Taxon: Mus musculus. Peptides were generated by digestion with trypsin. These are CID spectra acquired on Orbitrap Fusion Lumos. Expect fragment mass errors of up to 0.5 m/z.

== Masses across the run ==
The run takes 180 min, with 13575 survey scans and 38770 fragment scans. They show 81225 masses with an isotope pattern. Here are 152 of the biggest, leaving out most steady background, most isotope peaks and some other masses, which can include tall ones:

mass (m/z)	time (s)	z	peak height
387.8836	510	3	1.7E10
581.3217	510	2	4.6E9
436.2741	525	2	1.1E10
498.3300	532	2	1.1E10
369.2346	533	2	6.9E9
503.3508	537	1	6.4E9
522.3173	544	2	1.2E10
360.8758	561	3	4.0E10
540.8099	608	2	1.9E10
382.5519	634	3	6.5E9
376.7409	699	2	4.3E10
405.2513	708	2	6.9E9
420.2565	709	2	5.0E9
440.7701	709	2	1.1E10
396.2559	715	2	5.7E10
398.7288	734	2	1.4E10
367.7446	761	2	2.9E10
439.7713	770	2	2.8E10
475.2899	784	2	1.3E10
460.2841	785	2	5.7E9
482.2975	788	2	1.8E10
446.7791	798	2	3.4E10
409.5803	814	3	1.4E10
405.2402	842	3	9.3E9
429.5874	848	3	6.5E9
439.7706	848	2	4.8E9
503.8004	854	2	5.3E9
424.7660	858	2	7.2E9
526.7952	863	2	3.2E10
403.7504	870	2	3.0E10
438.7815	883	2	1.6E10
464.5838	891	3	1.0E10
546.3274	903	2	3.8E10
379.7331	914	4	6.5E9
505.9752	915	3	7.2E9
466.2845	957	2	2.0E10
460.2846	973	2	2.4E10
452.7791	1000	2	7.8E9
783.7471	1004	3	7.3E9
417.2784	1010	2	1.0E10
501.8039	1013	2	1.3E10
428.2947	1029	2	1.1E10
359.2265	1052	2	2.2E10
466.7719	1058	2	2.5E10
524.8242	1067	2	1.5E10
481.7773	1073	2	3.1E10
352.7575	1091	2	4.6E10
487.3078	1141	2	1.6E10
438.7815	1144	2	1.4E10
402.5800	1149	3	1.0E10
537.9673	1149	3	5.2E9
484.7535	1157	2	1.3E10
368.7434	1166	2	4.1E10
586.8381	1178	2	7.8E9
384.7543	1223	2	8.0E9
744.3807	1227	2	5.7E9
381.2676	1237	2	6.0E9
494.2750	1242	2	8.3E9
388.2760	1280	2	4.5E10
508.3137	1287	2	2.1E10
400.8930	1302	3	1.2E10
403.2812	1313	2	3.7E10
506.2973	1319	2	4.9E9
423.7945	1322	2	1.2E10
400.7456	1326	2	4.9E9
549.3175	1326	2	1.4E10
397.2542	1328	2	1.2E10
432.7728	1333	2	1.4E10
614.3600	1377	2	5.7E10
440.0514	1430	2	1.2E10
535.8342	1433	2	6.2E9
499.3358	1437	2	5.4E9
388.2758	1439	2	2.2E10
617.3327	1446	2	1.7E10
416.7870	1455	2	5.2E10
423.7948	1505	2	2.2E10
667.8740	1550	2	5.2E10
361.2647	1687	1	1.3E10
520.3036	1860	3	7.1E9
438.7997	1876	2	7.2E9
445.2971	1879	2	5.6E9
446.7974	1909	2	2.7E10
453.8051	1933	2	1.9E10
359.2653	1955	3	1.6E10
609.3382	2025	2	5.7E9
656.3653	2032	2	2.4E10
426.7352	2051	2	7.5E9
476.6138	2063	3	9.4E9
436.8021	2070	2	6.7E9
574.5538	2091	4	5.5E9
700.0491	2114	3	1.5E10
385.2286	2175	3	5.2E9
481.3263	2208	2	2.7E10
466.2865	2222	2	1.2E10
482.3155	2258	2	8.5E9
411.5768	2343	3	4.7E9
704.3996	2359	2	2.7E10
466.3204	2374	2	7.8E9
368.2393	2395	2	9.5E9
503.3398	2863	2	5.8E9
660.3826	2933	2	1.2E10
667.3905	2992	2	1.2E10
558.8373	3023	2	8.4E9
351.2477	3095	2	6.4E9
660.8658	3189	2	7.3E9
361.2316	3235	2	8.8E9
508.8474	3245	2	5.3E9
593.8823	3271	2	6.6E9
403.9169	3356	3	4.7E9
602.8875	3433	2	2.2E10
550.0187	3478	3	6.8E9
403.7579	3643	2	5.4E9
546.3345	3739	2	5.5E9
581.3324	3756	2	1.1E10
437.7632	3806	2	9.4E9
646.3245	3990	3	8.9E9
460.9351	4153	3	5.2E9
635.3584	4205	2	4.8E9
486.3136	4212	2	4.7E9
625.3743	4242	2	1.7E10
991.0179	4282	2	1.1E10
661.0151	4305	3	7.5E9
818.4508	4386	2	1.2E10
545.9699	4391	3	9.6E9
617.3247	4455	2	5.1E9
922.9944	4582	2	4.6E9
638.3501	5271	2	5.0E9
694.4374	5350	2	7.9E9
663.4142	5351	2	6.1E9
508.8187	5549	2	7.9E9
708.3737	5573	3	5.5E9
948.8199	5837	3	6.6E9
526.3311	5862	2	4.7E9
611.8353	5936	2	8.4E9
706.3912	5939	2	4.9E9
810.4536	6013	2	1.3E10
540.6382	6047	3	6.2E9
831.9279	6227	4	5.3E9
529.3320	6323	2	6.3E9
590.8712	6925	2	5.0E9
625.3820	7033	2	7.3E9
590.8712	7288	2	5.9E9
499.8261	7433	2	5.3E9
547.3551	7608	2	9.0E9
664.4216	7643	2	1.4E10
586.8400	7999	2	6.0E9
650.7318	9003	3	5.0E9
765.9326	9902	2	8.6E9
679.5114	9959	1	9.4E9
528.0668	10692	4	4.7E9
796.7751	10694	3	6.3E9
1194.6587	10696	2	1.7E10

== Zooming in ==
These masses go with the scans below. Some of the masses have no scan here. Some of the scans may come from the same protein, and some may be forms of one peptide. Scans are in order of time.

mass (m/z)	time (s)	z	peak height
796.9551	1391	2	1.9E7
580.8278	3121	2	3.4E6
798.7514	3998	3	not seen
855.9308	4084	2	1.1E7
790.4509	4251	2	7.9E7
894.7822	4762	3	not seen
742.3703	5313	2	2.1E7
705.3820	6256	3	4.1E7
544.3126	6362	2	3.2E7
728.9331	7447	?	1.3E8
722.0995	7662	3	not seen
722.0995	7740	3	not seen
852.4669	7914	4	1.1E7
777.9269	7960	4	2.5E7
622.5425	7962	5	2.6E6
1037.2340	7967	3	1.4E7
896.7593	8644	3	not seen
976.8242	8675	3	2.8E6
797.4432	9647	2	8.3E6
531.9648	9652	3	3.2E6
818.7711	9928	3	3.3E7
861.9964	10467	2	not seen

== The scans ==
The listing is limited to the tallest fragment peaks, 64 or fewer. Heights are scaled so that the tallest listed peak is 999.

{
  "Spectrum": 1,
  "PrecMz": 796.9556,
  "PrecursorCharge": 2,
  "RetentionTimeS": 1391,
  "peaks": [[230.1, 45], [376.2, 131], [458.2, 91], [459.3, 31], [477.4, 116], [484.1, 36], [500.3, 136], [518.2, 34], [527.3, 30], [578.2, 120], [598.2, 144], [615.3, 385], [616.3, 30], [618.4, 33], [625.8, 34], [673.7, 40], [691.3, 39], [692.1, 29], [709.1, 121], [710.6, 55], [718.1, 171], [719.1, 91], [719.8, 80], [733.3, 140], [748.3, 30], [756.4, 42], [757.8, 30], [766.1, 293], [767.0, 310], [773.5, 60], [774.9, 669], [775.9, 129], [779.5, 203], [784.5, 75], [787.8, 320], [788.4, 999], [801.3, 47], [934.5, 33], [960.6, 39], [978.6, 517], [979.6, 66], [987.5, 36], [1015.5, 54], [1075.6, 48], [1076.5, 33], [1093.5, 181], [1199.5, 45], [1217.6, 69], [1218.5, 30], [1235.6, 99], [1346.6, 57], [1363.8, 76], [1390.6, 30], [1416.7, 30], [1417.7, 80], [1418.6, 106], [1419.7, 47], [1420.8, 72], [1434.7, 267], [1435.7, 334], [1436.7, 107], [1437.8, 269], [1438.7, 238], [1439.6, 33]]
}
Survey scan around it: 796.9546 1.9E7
Hits:
- [TMT6plex]-NRDGETLTTK[TMT6plex]: 99%
What each peak is: y1 (376.2), y2 (477.4), b2 (500.3), y3 (578.2), b3-NH3 (598.2), b3 (615.3), b3 iso1 (616.3), y4 (691.3), a5 (773.5), b5-NH3 (784.5), prec-H2O(2+) (788.4), b5 (801.3), y7-H2O (960.6), y7 (978.6), y7 iso1 (979.6), a7 (987.5), b7 (1015.5), y8-H2O (1075.6), y8 (1093.5), b9 (1217.6), b9 iso1 (1218.5)

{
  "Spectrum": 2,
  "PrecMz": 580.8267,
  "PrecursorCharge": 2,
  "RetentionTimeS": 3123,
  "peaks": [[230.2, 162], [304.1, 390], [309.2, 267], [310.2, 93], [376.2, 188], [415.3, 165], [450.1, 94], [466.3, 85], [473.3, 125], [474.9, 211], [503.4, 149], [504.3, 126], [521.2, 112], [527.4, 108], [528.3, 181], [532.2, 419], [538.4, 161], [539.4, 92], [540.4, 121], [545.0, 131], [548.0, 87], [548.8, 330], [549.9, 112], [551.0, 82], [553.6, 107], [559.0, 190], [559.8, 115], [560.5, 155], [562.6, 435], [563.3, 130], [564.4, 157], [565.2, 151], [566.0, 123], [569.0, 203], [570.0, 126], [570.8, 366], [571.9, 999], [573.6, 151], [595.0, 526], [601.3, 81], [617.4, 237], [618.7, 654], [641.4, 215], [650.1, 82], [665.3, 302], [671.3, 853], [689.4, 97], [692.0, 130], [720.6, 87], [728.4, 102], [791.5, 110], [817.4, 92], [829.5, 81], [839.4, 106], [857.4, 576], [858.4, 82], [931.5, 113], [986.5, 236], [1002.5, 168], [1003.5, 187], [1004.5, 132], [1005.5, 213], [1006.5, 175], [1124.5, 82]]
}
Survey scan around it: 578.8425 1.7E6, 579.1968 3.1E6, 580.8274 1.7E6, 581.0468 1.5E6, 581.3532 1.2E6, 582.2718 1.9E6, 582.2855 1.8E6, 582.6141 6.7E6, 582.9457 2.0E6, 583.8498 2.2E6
Hits:
- [TMT6plex]-NALLSEER: 99%
What each peak is: y2 (304.1), b2 (415.3), b3 (528.3), prec-H2O(2+) (571.9), b4 (641.4), b5 (728.4), y7 (817.4), a6 (829.5), b6-H2O (839.4), b6 (857.4), b6 iso1 (858.4), b7 (986.5)

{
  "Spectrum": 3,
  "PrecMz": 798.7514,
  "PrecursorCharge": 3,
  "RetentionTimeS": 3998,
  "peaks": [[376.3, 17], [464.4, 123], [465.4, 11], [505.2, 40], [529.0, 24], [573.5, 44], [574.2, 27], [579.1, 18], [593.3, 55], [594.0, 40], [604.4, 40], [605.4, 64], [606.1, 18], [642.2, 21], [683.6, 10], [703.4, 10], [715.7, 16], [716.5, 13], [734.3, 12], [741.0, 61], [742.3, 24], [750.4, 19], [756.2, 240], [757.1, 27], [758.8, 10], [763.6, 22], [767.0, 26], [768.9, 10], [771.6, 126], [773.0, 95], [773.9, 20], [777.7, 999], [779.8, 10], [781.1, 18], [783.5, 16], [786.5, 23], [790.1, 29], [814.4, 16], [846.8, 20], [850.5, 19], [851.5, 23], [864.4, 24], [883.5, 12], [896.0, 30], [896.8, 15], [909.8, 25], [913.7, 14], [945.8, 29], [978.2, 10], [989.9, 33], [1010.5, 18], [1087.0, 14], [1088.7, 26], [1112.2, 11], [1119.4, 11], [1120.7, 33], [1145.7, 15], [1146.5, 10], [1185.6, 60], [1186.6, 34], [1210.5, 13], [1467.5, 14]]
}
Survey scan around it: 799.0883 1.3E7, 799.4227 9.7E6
Hits:
- [TMT6plex]-K[TMT6plex]QPDEEPM[Oxidation]DM[Oxidation]VVEK[TMT6plex]: 99%
What each peak is: b4(2+) (464.4), y2 (505.2), b5(2+) (529.0), b6(2+) (593.3), y3 (604.4), y8(2+) (605.4), b9(2+) (773.0), b6 (1185.6), b6 iso1 (1186.6)

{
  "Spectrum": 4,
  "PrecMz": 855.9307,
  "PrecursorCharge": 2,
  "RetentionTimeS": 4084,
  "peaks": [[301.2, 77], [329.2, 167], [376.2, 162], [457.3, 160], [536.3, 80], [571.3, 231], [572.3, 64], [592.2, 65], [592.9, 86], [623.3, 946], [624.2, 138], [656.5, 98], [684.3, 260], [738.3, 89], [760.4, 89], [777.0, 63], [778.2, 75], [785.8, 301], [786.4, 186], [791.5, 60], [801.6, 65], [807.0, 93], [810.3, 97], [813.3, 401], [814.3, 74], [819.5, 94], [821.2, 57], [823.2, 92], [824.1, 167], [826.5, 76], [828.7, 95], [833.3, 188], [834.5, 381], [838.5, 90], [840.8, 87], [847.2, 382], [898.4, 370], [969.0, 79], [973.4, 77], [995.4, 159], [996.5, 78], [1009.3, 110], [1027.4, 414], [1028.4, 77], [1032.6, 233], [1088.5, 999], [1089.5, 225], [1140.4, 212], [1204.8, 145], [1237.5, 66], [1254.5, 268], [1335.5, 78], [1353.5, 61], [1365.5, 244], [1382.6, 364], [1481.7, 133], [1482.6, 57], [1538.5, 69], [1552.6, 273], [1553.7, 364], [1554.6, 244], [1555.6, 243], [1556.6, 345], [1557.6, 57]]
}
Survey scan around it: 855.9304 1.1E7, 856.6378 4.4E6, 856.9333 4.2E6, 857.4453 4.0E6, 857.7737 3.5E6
Hits:
- [TMT6plex]-VQNIEC[Carbamidomethyl]DSC[Carbamidomethyl]K[TMT6plex]: 99%
What each peak is: a1 (301.2), b1 (329.2), y1 (376.2), b2 (457.3), y2 (536.3), b3 (571.3), b3 iso1 (572.3), y3 (623.3), y3 iso1 (624.2), b4 (684.3), y4 (738.3), b5 (813.3), b5 iso1 (814.3), prec-H2O(2+) (847.2), y5 (898.4), b6 (973.4), y6-H2O (1009.3), y6 (1027.4), y6 iso1 (1028.4), b7 (1088.5), b7 iso1 (1089.5), y7 (1140.4), y8-NH3 (1237.5), y8 (1254.5), b9 (1335.5), y9-NH3 (1365.5), y9 (1382.6)

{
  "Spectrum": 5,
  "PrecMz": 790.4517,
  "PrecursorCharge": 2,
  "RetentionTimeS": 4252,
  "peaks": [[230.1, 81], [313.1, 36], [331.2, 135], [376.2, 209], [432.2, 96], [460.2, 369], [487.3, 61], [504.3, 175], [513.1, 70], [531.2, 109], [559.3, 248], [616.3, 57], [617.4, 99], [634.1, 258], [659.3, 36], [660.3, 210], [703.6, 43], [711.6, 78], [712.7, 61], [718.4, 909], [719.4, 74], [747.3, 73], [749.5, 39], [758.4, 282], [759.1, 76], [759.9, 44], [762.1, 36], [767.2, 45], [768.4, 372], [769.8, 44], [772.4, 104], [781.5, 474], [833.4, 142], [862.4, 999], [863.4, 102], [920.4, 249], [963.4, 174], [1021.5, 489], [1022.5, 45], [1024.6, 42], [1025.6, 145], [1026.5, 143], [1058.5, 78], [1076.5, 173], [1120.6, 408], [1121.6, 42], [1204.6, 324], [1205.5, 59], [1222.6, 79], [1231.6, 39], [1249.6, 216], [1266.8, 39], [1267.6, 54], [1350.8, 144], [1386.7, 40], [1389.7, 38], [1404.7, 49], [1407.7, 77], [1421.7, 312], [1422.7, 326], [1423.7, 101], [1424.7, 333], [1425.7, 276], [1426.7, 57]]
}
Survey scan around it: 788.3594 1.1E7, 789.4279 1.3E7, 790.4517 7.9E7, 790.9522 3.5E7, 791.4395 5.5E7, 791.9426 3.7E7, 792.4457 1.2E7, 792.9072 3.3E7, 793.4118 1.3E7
Hits:
- [TMT6plex]-TEVTSDTLQK[TMT6plex]: 99%
What each peak is: b1 (331.2), y1 (376.2), a2 (432.2), b2 (460.2), y2-NH3 (487.3), y2 (504.3), a3 (531.2), b3 (559.3), y9-H2O(2+) (616.3), y3 (617.4), b4 (660.3), y4 (718.4), b5 (747.3), prec-H2O(2+) (781.5), y5 (833.4), b6 (862.4), b6 iso1 (863.4), y6 (920.4), b7 (963.4), y7 (1021.5), y7 iso1 (1022.5), b8-H2O (1058.5), b8 (1076.5), y8 (1120.6), y8 iso1 (1121.6), b9 (1204.6), b9 iso1 (1205.5), y9-H2O (1231.6), y9 (1249.6)

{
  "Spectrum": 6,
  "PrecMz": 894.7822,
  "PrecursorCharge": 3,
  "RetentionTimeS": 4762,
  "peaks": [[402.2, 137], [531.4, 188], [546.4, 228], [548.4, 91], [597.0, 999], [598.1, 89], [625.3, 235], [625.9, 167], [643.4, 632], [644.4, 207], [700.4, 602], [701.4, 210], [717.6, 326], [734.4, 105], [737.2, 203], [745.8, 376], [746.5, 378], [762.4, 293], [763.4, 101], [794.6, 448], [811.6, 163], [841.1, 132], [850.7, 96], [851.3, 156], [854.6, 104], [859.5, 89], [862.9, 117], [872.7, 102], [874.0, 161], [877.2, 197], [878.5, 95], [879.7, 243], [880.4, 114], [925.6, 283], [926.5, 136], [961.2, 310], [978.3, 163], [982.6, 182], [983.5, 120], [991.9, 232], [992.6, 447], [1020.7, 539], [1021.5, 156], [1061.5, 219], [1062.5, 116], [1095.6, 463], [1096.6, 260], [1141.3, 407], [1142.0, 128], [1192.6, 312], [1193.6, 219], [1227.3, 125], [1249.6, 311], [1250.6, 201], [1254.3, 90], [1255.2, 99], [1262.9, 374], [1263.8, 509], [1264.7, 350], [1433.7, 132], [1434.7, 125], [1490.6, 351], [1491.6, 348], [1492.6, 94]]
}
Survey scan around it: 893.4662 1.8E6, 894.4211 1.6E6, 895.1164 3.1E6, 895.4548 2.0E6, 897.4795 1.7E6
Hits:
- [TMT6plex]-GDRGFP[Oxidation]GEMGPSGPP[Oxidation]GPQGPP[Oxidation]GK[TMT6plex]: 60%
What each peak is: b2 (402.2), b8(2+) (531.4), y3 (546.4), y9(2+) (548.4), b9(2+) or y10(2+) (597.0), y11(2+) or b10(2+) (625.3), y4 (643.4), y4 iso1 (644.4), y5 (700.4), y5 iso1 (701.4), y13(2+) or b12(2+) (717.6), a5 (734.4), b13(2+) or y14(2+) (745.8), b5 (762.4), b5 iso1 (763.4), b14(2+) (794.6), y15(2+) (811.6), b15(2+) (851.3), b16(2+) (879.7), y7 (925.6), y7 iso1 (926.5), y18(2+) (961.2), y8 (982.6), y8 iso1 (983.5), b18(2+) (991.9), b19(2+) (1020.7), b8 (1061.5), b8 iso1 (1062.5), y9 (1095.6), y9 iso1 (1096.6), y21(2+) (1141.3), b9 or y10 (1192.6), b10 or y11 (1249.6), b12 or y13 (1433.7), b13 (1490.6), b13 iso1 (1491.6)

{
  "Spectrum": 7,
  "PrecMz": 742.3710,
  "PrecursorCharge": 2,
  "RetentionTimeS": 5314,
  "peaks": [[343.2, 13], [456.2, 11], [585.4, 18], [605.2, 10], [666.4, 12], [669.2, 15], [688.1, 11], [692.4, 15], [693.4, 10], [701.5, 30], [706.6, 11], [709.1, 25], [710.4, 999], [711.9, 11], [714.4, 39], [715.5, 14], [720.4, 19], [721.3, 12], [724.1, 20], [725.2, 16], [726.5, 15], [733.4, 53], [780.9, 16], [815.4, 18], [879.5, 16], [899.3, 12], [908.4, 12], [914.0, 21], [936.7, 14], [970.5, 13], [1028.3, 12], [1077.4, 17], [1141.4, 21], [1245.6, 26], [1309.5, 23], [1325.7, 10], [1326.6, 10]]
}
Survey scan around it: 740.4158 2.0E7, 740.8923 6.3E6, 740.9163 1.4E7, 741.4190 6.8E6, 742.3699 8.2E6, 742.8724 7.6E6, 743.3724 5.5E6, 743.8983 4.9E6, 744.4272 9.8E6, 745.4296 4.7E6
Hits:
- [TMT6plex]-IIETETM[Oxidation]MDR: 45%
- [TMT6plex]-IIETETMM[Oxidation]DR: 45%
What each peak is, assuming the first: prec-H2O(2+) (733.4), b5 (815.4), y9 (1141.4), b9 (1309.5)

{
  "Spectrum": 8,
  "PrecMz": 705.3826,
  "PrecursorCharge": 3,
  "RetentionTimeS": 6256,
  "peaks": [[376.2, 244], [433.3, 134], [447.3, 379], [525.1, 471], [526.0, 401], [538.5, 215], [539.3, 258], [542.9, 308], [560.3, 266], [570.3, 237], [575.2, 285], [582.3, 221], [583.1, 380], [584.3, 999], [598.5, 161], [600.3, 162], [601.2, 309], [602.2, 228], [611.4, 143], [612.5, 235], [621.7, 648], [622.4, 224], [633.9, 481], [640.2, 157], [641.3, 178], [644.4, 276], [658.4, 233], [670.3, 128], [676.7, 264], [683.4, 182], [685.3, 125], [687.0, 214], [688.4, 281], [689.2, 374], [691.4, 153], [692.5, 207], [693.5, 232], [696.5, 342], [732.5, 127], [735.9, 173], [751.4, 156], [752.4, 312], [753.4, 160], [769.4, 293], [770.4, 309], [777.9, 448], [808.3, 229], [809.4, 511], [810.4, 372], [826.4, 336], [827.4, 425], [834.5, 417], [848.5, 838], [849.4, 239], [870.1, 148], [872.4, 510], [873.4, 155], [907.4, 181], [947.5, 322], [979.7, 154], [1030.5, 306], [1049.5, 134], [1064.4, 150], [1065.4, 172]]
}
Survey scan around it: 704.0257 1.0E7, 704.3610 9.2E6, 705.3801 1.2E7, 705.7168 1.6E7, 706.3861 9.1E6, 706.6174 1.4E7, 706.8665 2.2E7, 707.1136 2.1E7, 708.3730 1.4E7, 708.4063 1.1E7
Hits:
- [TMT6plex]-AVEDIDGTHVC[Carbamidomethyl]QLAK[TMT6plex]: 99%
What each peak is: y1 (376.2), y2 (447.3), y7(2+) (542.9), y3 (560.3), b9(2+) (584.3), y9(2+) (621.7), b10(2+) (633.9), b4 (644.4), y4 (688.4), y11(2+) (735.9), b12(2+) (777.9), b13(2+) (834.5), y5 (848.5), y5 iso1 (849.4), b14(2+) (870.1), b6 (872.4), b6 iso1 (873.4), y14(2+) (907.4), y6 (947.5), b8 (1030.5)

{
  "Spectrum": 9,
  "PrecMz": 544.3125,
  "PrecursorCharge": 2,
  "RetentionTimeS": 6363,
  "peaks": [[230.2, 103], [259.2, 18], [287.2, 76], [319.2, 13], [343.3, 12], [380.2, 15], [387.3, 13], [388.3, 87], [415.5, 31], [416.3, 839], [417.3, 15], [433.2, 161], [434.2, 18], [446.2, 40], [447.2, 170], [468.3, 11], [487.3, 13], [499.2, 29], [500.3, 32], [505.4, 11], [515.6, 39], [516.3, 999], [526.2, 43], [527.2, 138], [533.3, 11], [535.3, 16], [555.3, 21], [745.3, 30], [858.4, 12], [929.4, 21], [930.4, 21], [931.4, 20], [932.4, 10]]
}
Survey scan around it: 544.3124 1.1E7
Hits: no confident match

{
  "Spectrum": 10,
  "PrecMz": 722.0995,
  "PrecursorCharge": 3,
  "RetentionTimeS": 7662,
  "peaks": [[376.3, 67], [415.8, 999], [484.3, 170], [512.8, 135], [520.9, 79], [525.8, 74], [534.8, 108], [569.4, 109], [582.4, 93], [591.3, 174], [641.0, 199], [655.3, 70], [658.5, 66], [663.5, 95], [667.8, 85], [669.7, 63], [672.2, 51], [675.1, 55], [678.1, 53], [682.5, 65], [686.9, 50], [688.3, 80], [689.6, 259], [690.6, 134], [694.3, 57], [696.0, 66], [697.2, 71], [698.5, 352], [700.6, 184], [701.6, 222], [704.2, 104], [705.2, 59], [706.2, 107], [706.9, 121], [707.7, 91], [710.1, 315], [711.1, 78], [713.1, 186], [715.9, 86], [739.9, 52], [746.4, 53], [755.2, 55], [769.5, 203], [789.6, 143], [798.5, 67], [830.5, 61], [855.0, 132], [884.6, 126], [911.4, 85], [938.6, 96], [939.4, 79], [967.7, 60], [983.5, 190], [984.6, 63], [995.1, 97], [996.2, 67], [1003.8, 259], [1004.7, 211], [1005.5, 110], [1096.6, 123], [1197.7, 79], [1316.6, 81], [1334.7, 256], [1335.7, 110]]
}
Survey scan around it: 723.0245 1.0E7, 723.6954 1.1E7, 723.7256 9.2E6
Hits:
- [TMT6plex]-K[TMT6plex]QDHTIVDTVLLAPR: 99%
What each peak is: y7-H2O(2+) (376.3), b3(2+) (415.8), b5(2+) (534.8), y5 (569.4), b7(2+) (641.0), y12(2+) (667.8), b8-H2O(2+) (689.6), b8(2+) (698.5), b9-H2O(2+) (739.9), y7 (769.5), y14(2+) or b10-H2O(2+) (789.6), b10(2+) (798.5), b3 (830.5), b11(2+) (855.0), y8 (884.6), b12(2+) (911.4), y9 (983.5), y9 iso1 (984.6), y10 (1096.6), y11 (1197.7), y12 (1334.7), y12 iso1 (1335.7)

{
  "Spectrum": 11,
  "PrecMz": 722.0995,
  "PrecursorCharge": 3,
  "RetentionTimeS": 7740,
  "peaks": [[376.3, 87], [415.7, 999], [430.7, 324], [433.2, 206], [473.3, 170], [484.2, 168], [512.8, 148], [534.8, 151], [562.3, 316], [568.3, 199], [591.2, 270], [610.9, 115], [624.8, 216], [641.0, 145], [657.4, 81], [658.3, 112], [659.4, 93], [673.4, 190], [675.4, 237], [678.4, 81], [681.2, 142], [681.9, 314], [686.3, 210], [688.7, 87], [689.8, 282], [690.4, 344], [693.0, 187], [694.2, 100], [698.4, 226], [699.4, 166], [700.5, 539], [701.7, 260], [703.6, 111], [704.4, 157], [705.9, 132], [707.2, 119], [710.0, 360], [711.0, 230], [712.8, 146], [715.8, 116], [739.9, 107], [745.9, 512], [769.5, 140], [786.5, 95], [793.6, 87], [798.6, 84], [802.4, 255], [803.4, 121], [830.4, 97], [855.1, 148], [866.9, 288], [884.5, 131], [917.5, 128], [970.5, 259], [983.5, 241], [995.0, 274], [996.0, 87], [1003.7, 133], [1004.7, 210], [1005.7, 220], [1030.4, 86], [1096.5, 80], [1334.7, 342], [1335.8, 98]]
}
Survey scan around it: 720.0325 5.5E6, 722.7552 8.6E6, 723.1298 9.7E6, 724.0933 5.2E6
Same precursor as scan 10. The peaks in common include that scan's b7(2+), b10(2+), b11(2+), y7, y8, y9, y10 and y12.
Hits:
- [TMT6plex]-K[TMT6plex]QDHTIVDTVLLAPR: 99%
What each peak is: b3(2+) (415.7), b5(2+) (534.8), b7(2+) (641.0), b8(2+) or b2-NH3 (698.4), y7 (769.5), b10(2+) (798.6), b3 (830.4), b11(2+) (855.1), y8 (884.5), y9 (983.5), y10 (1096.5), y12 (1334.7), y12 iso1 (1335.8)

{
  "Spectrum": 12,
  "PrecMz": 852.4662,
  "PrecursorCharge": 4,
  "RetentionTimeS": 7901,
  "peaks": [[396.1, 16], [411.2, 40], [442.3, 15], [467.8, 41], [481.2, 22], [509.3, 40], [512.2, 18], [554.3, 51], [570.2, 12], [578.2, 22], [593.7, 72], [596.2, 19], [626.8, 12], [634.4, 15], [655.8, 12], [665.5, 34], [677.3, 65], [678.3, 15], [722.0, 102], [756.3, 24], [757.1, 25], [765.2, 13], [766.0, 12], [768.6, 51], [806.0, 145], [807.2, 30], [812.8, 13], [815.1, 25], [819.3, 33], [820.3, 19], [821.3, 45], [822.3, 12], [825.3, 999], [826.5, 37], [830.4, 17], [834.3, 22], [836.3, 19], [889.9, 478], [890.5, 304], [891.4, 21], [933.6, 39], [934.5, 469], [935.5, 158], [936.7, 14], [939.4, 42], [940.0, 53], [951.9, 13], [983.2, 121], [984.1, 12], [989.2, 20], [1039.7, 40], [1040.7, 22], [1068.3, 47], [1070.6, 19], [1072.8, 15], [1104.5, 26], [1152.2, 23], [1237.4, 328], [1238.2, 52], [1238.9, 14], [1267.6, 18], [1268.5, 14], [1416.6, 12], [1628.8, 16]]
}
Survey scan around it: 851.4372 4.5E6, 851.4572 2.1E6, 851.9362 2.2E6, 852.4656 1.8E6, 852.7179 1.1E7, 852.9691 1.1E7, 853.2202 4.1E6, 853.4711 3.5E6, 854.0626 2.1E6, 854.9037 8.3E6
Hits:
- [TMT6plex]-GPP[Oxidation]GPP[Oxidation]GIP[Oxidation]GPAGISVPGK[TMT6plex]P[Oxidation]GQQGLTGAP[Oxidation]GPR: 35%
What each peak is: b4 (554.3), y16(3+) (593.7), b14(2+) (722.0), y22(3+) (768.6), b16-H2O(2+) (806.0), b16(2+) (815.1), b7 (821.3), b7 iso1 (822.3), y24(3+) (825.3), y16(2+) (889.9), b8 (934.5), b8 iso1 (935.5), y17(2+) (939.4), y18(2+) (983.2), y19(2+) (1039.7), y20(2+) (1068.3), b10 (1104.5), y22(2+) (1152.2), y24(2+) (1237.4)

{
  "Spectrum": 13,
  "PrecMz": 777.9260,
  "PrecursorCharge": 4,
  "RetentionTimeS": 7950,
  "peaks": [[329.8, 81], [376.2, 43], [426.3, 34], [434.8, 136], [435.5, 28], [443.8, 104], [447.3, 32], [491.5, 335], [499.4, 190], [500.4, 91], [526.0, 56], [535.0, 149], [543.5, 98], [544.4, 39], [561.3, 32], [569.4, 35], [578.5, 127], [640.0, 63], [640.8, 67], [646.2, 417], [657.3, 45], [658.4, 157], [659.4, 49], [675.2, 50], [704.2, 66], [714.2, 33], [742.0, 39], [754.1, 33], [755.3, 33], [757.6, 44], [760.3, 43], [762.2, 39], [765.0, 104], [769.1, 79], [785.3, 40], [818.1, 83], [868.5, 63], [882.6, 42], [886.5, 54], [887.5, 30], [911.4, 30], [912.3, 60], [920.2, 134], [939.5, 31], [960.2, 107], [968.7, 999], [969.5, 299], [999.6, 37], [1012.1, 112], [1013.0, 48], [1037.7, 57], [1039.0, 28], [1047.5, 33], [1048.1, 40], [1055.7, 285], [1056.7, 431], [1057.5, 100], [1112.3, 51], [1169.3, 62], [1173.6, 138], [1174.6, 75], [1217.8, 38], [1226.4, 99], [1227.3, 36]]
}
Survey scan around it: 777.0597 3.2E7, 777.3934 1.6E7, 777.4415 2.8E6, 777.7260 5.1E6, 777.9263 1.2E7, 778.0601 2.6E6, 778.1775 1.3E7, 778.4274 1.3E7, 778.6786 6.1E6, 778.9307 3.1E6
Hits:
- [TMT6plex]-SLINQTLSSPPPPHGDLGAPQNPNAK[TMT6plex]: 99%
What each peak is: y4(2+) (329.8), y1 (376.2), b6(2+) (443.8), y2 (447.3), y7(2+) (499.4), y8(2+) (535.0), b3 (543.5), y3 (561.3), y17(3+) (646.2), b4 (657.3), y4 (658.4), y4 iso1 (659.4), b5 (785.3), y22(3+) (818.1), b6-H2O (868.5), b6 (886.5), b6 iso1 (887.5), y16(2+) (920.2), y17(2+) (968.7), b7 (999.6), y18(2+) or b18-H2O(2+) (1012.1), y19(2+) (1055.7), b19(2+) (1056.7), y20(2+) (1112.3), b21(2+) (1169.3), b9 (1173.6), b9 iso1 (1174.6), b22(2+) (1226.4)

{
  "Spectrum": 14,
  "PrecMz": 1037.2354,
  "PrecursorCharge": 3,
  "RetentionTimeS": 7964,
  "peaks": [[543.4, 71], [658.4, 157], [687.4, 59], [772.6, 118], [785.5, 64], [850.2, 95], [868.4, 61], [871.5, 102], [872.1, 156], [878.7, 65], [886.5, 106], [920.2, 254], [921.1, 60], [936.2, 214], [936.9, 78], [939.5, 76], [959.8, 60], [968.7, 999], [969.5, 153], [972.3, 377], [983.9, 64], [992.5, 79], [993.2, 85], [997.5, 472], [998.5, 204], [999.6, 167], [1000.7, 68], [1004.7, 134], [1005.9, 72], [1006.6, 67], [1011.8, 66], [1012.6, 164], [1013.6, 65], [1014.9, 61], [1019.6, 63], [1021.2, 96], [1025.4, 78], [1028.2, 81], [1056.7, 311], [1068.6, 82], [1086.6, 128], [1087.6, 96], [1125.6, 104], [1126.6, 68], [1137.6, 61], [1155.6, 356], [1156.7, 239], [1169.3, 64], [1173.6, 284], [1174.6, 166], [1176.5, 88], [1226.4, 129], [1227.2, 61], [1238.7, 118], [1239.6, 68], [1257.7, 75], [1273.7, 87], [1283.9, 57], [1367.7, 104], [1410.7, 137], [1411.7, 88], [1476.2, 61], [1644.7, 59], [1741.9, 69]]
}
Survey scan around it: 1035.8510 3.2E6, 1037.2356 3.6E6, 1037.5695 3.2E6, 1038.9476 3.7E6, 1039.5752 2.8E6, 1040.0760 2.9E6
Hits:
- [TMT6plex]-SLINQTLSSPPPPHGDLGAPQNPNAK[TMT6plex] via the M+1 peak: 99%
What each peak is: b3 (543.4), y4 (658.4), b13-H2O(2+) or y5 (772.6), b5 (785.5), b14(2+) (850.2), b6-H2O (868.4), y15(2+) (871.5), b15(2+) (878.7), b6 (886.5), y16(2+) (920.2), b16(2+) (936.2), y17(2+) (968.7), b17(2+) (992.5), y7 (997.5), y7 iso1 (998.5), b18(2+) (1021.2), b19(2+) (1056.7), y8 (1068.6), b8 (1086.6), b8 iso1 (1087.6), y9 (1125.6), y9 iso1 (1126.6), b9-H2O (1155.6), b21(2+) (1169.3), b9 (1173.6), b9 iso1 (1174.6), b22(2+) (1226.4), y10 (1238.7), y10 iso1 (1239.6), y23(2+) (1283.9), b11 or b25(2+) (1367.7), y12 (1410.7), y12 iso1 (1411.7), y14 (1644.7), y15 (1741.9)

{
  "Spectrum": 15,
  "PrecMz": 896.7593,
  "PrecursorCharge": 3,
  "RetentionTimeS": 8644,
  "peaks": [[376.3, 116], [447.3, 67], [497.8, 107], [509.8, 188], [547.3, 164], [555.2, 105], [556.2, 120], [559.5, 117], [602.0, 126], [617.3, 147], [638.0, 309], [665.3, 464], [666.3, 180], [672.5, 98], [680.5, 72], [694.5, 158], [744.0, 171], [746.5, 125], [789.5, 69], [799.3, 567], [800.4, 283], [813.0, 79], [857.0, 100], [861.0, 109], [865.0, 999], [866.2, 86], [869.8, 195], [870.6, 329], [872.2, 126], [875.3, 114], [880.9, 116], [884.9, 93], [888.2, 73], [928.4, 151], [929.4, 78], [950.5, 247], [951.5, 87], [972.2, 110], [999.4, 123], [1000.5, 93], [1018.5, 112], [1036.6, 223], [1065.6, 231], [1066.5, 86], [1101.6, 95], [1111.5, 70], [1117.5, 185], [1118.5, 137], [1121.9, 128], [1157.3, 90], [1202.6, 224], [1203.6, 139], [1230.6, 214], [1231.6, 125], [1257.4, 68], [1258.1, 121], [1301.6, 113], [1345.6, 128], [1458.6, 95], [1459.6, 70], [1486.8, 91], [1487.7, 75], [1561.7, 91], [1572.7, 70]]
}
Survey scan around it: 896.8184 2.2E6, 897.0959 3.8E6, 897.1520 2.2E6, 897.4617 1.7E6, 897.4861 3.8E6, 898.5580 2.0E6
Hits:
- [TMT6plex]-C[Carbamidomethyl]FQPQQVLDTDQAEPFNEHR: 99%
What each peak is: b6(2+) (509.8), y4 (555.2), b3 (665.3), b3 iso1 (666.3), y11(2+) (672.5), y6 (799.3), y6 iso1 (800.4), b13(2+) (880.9), y7 (928.4), y7 iso1 (929.4), y8 (999.4), b6 (1018.5), b7 (1117.5), b7 iso1 (1118.5), b8 (1230.6), b8 iso1 (1231.6), b19(2+) (1257.4), b9 (1345.6), y12 (1458.6), y12 iso1 (1459.6), b11 (1561.7)

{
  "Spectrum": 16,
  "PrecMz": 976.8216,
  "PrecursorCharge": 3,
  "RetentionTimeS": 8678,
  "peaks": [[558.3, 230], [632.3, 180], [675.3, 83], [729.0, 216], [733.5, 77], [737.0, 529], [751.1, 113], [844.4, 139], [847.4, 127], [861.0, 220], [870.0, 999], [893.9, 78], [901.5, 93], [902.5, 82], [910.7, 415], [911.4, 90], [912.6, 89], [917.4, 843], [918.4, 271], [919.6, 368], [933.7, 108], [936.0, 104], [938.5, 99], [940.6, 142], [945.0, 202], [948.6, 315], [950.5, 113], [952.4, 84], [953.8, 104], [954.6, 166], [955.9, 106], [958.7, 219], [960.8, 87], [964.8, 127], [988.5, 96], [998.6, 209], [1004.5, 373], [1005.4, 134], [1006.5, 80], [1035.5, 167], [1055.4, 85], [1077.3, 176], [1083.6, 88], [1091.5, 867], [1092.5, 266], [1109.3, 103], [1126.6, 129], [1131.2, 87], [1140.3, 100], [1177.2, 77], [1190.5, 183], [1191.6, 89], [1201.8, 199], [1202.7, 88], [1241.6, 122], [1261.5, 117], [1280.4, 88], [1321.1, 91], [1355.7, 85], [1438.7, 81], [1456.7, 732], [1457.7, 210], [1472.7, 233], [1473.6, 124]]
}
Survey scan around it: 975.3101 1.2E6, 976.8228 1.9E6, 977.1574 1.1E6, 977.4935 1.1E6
Hits:
- [TMT6plex]-SQLPTLEQDGGTPNAVSSPGMSQELR: 99%
What each peak is: b3 (558.3), y5 (632.3), y14(2+) (737.0), y17(2+) (844.4), b15-H2O(2+) (861.0), b15(2+) (870.0), b16-H2O(2+) (910.7), y8 (917.4), y8 iso1 (918.4), b16(2+) (919.6), b7 (998.6), y9 (1004.5), y9 iso1 (1005.4), b20(2+) (1083.6), y10 (1091.5), y10 iso1 (1092.5), b8 (1126.6), y23-H2O(2+) (1177.2), y11 (1190.5), y11 iso1 (1191.6), b9 (1241.6), y12 (1261.5), b24(2+) (1321.1), b11 (1355.7), b12-H2O (1438.7), b12 (1456.7), b12 iso1 (1457.7), y14 (1472.7), y14 iso1 (1473.6)

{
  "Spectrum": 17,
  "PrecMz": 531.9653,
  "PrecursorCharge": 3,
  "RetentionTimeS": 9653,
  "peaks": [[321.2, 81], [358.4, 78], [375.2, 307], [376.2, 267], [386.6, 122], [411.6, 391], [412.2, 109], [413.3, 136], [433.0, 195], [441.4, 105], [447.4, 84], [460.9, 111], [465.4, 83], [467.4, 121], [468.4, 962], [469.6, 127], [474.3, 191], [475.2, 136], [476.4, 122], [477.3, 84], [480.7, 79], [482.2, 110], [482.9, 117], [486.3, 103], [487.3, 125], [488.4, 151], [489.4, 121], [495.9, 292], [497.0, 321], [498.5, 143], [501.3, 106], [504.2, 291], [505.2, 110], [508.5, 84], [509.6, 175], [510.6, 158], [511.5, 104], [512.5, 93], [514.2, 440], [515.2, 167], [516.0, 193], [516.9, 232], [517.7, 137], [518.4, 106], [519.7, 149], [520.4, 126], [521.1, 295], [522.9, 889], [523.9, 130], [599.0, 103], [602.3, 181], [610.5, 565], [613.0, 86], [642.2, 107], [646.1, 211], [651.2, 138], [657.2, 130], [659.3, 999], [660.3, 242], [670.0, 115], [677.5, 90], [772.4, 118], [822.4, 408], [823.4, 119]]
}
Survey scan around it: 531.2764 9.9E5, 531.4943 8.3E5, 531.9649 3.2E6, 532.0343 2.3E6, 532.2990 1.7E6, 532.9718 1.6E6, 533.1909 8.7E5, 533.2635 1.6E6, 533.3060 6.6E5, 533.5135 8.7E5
Hits:
- [TMT6plex]-TLSQYLGNIAER: 90%
What each peak is: y3-NH3 (358.4), y3 (375.2), y8(2+) or b6(2+) (468.4), y4 (488.4), b7(2+) (497.0), y5 (602.3), b9(2+) (610.5), b10(2+) (646.1), y6 or b4 (659.3), y7 (772.4), b5 (822.4), b5 iso1 (823.4)

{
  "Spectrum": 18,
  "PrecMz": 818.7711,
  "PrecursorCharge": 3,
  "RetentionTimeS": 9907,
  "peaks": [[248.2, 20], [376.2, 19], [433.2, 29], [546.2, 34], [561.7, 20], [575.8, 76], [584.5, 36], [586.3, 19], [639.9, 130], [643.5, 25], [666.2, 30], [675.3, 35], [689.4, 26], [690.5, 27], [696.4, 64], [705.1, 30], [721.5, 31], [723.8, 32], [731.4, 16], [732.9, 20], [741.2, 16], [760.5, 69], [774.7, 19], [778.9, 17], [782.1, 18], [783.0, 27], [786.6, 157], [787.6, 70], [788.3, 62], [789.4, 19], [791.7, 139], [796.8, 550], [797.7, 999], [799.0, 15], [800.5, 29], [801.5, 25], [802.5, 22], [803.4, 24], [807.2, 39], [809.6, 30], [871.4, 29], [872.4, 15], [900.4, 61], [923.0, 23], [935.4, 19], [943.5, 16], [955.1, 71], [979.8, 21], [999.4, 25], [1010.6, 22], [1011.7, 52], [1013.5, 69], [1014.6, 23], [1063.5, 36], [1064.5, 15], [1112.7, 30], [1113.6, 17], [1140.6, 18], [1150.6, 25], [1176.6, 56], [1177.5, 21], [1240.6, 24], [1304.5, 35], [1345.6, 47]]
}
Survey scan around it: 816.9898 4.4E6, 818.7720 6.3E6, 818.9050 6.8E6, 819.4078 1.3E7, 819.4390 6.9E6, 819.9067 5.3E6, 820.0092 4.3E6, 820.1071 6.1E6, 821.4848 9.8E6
Hits:
- [TMT6plex]-IENISNLHQLQM[Oxidation]LELGSNR: 99%
What each peak is: y4 (433.2), y5 (546.2), b8(2+) (575.8), b3 (586.3), b9(2+) (639.9), y6 (675.3), b10(2+) (696.4), y12(2+) (721.5), b11(2+) (760.5), b5 (786.6), b5 iso1 (787.6), y7 (788.3), y7 iso1 (789.4), b6 (900.4), y8 (935.4), b14(2+) (955.1), b15(2+) (1011.7), b7 (1013.5), b7 iso1 (1014.6), y9 (1063.5), y9 iso1 (1064.5), b8 (1150.6), y10 (1176.6), y10 iso1 (1177.5), y11 (1304.5)

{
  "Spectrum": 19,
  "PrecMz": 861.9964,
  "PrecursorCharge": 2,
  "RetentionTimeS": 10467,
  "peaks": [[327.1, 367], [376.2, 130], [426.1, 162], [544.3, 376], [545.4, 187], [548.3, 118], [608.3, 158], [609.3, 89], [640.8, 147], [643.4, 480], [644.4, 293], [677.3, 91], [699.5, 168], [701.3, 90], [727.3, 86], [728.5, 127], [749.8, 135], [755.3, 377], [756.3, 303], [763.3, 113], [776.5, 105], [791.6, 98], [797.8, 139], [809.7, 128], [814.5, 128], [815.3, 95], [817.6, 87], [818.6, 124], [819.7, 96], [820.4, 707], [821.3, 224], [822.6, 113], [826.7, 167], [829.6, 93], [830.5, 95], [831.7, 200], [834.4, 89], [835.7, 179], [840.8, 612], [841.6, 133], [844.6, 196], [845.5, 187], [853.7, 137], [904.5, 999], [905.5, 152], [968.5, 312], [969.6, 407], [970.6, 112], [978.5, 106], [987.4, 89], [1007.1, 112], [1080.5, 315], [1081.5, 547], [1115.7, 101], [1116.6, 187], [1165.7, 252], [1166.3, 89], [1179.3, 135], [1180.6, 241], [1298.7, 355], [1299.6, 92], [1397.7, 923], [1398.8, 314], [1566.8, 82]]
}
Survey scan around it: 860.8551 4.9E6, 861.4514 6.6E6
Hits:
- [TMT6plex]-NTYFPLDVPAK[TMT6plex]: 90%
What each peak is: y1 (376.2), y3 (544.3), b3 (608.3), y4 (643.4), a4 (727.3), b4 (755.3), b5-H2O (834.4), y7 (968.5), b7 (1080.5), y8 (1115.7)

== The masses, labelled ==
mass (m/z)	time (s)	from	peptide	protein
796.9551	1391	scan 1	[TMT6plex]-NRDGETLTTK[TMT6plex]	Fdx1
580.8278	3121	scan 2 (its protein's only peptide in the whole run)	[TMT6plex]-NALLSEER	Jakmip3 (rests on one peptide)
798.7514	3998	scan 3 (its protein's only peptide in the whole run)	[TMT6plex]-K[TMT6plex]QPDEEPM[Oxidation]DM[Oxidation]VVEK[TMT6plex]	Oga (rests on one peptide)
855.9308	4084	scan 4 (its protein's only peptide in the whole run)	[TMT6plex]-VQNIEC[Carbamidomethyl]DSC[Carbamidomethyl]K[TMT6plex]	Fam185a (rests on one peptide)
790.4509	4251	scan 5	[TMT6plex]-TEVTSDTLQK[TMT6plex]	Itgb4
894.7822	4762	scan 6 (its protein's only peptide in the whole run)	[TMT6plex]-GDRGFP[Oxidation]GEMGPSGPP[Oxidation]GPQGPP[Oxidation]GK[TMT6plex] (uncertain)	Col10a1, if the peptide is right (rests on one peptide)
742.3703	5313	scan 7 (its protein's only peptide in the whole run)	[TMT6plex]-IIETETM[Oxidation]MDR (site uncertain)	Armc8 (rests on one peptide)
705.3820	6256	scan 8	[TMT6plex]-AVEDIDGTHVC[Carbamidomethyl]QLAK[TMT6plex]	Itgb4
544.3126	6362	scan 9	unlabelled	-
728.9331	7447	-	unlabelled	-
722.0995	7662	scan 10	[TMT6plex]-K[TMT6plex]QDHTIVDTVLLAPR	Itgb4
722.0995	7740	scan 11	[TMT6plex]-K[TMT6plex]QDHTIVDTVLLAPR	Itgb4
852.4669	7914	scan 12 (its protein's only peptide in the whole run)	[TMT6plex]-GPP[Oxidation]GPP[Oxidation]GIP[Oxidation]GPAGISVPGK[TMT6plex]P[Oxidation]GQQGLTGAP[Oxidation]GPR (only a guess)	Col10a1, if the peptide is right (rests on one peptide)
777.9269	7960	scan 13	[TMT6plex]-SLINQTLSSPPPPHGDLGAPQNPNAK[TMT6plex]	Itgb4
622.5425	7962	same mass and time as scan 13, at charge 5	[TMT6plex]-SLINQTLSSPPPPHGDLGAPQNPNAK[TMT6plex]	Itgb4
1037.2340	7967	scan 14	[TMT6plex]-SLINQTLSSPPPPHGDLGAPQNPNAK[TMT6plex] via the M+1 peak	Itgb4
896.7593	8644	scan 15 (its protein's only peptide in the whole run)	[TMT6plex]-C[Carbamidomethyl]FQPQQVLDTDQAEPFNEHR	Map4 (rests on one peptide)
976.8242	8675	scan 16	[TMT6plex]-SQLPTLEQDGGTPNAVSSPGMSQELR	Yap1
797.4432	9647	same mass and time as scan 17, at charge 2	[TMT6plex]-TLSQYLGNIAER	Col6a5
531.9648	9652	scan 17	[TMT6plex]-TLSQYLGNIAER	Col6a5
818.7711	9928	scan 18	[TMT6plex]-IENISNLHQLQM[Oxidation]LELGSNR	Ppp1r7
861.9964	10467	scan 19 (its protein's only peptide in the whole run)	[TMT6plex]-NTYFPLDVPAK[TMT6plex]	Ahctf1 (rests on one peptide)

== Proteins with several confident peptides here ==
- Scans 5, 8, 10, 11, 13 and 14: 4 peptides of Integrin beta-4 (Itgb4, A2A863). These scans cover residues 384-393, 415-429, 880-894 and 1113-1138 of its 1818 residues.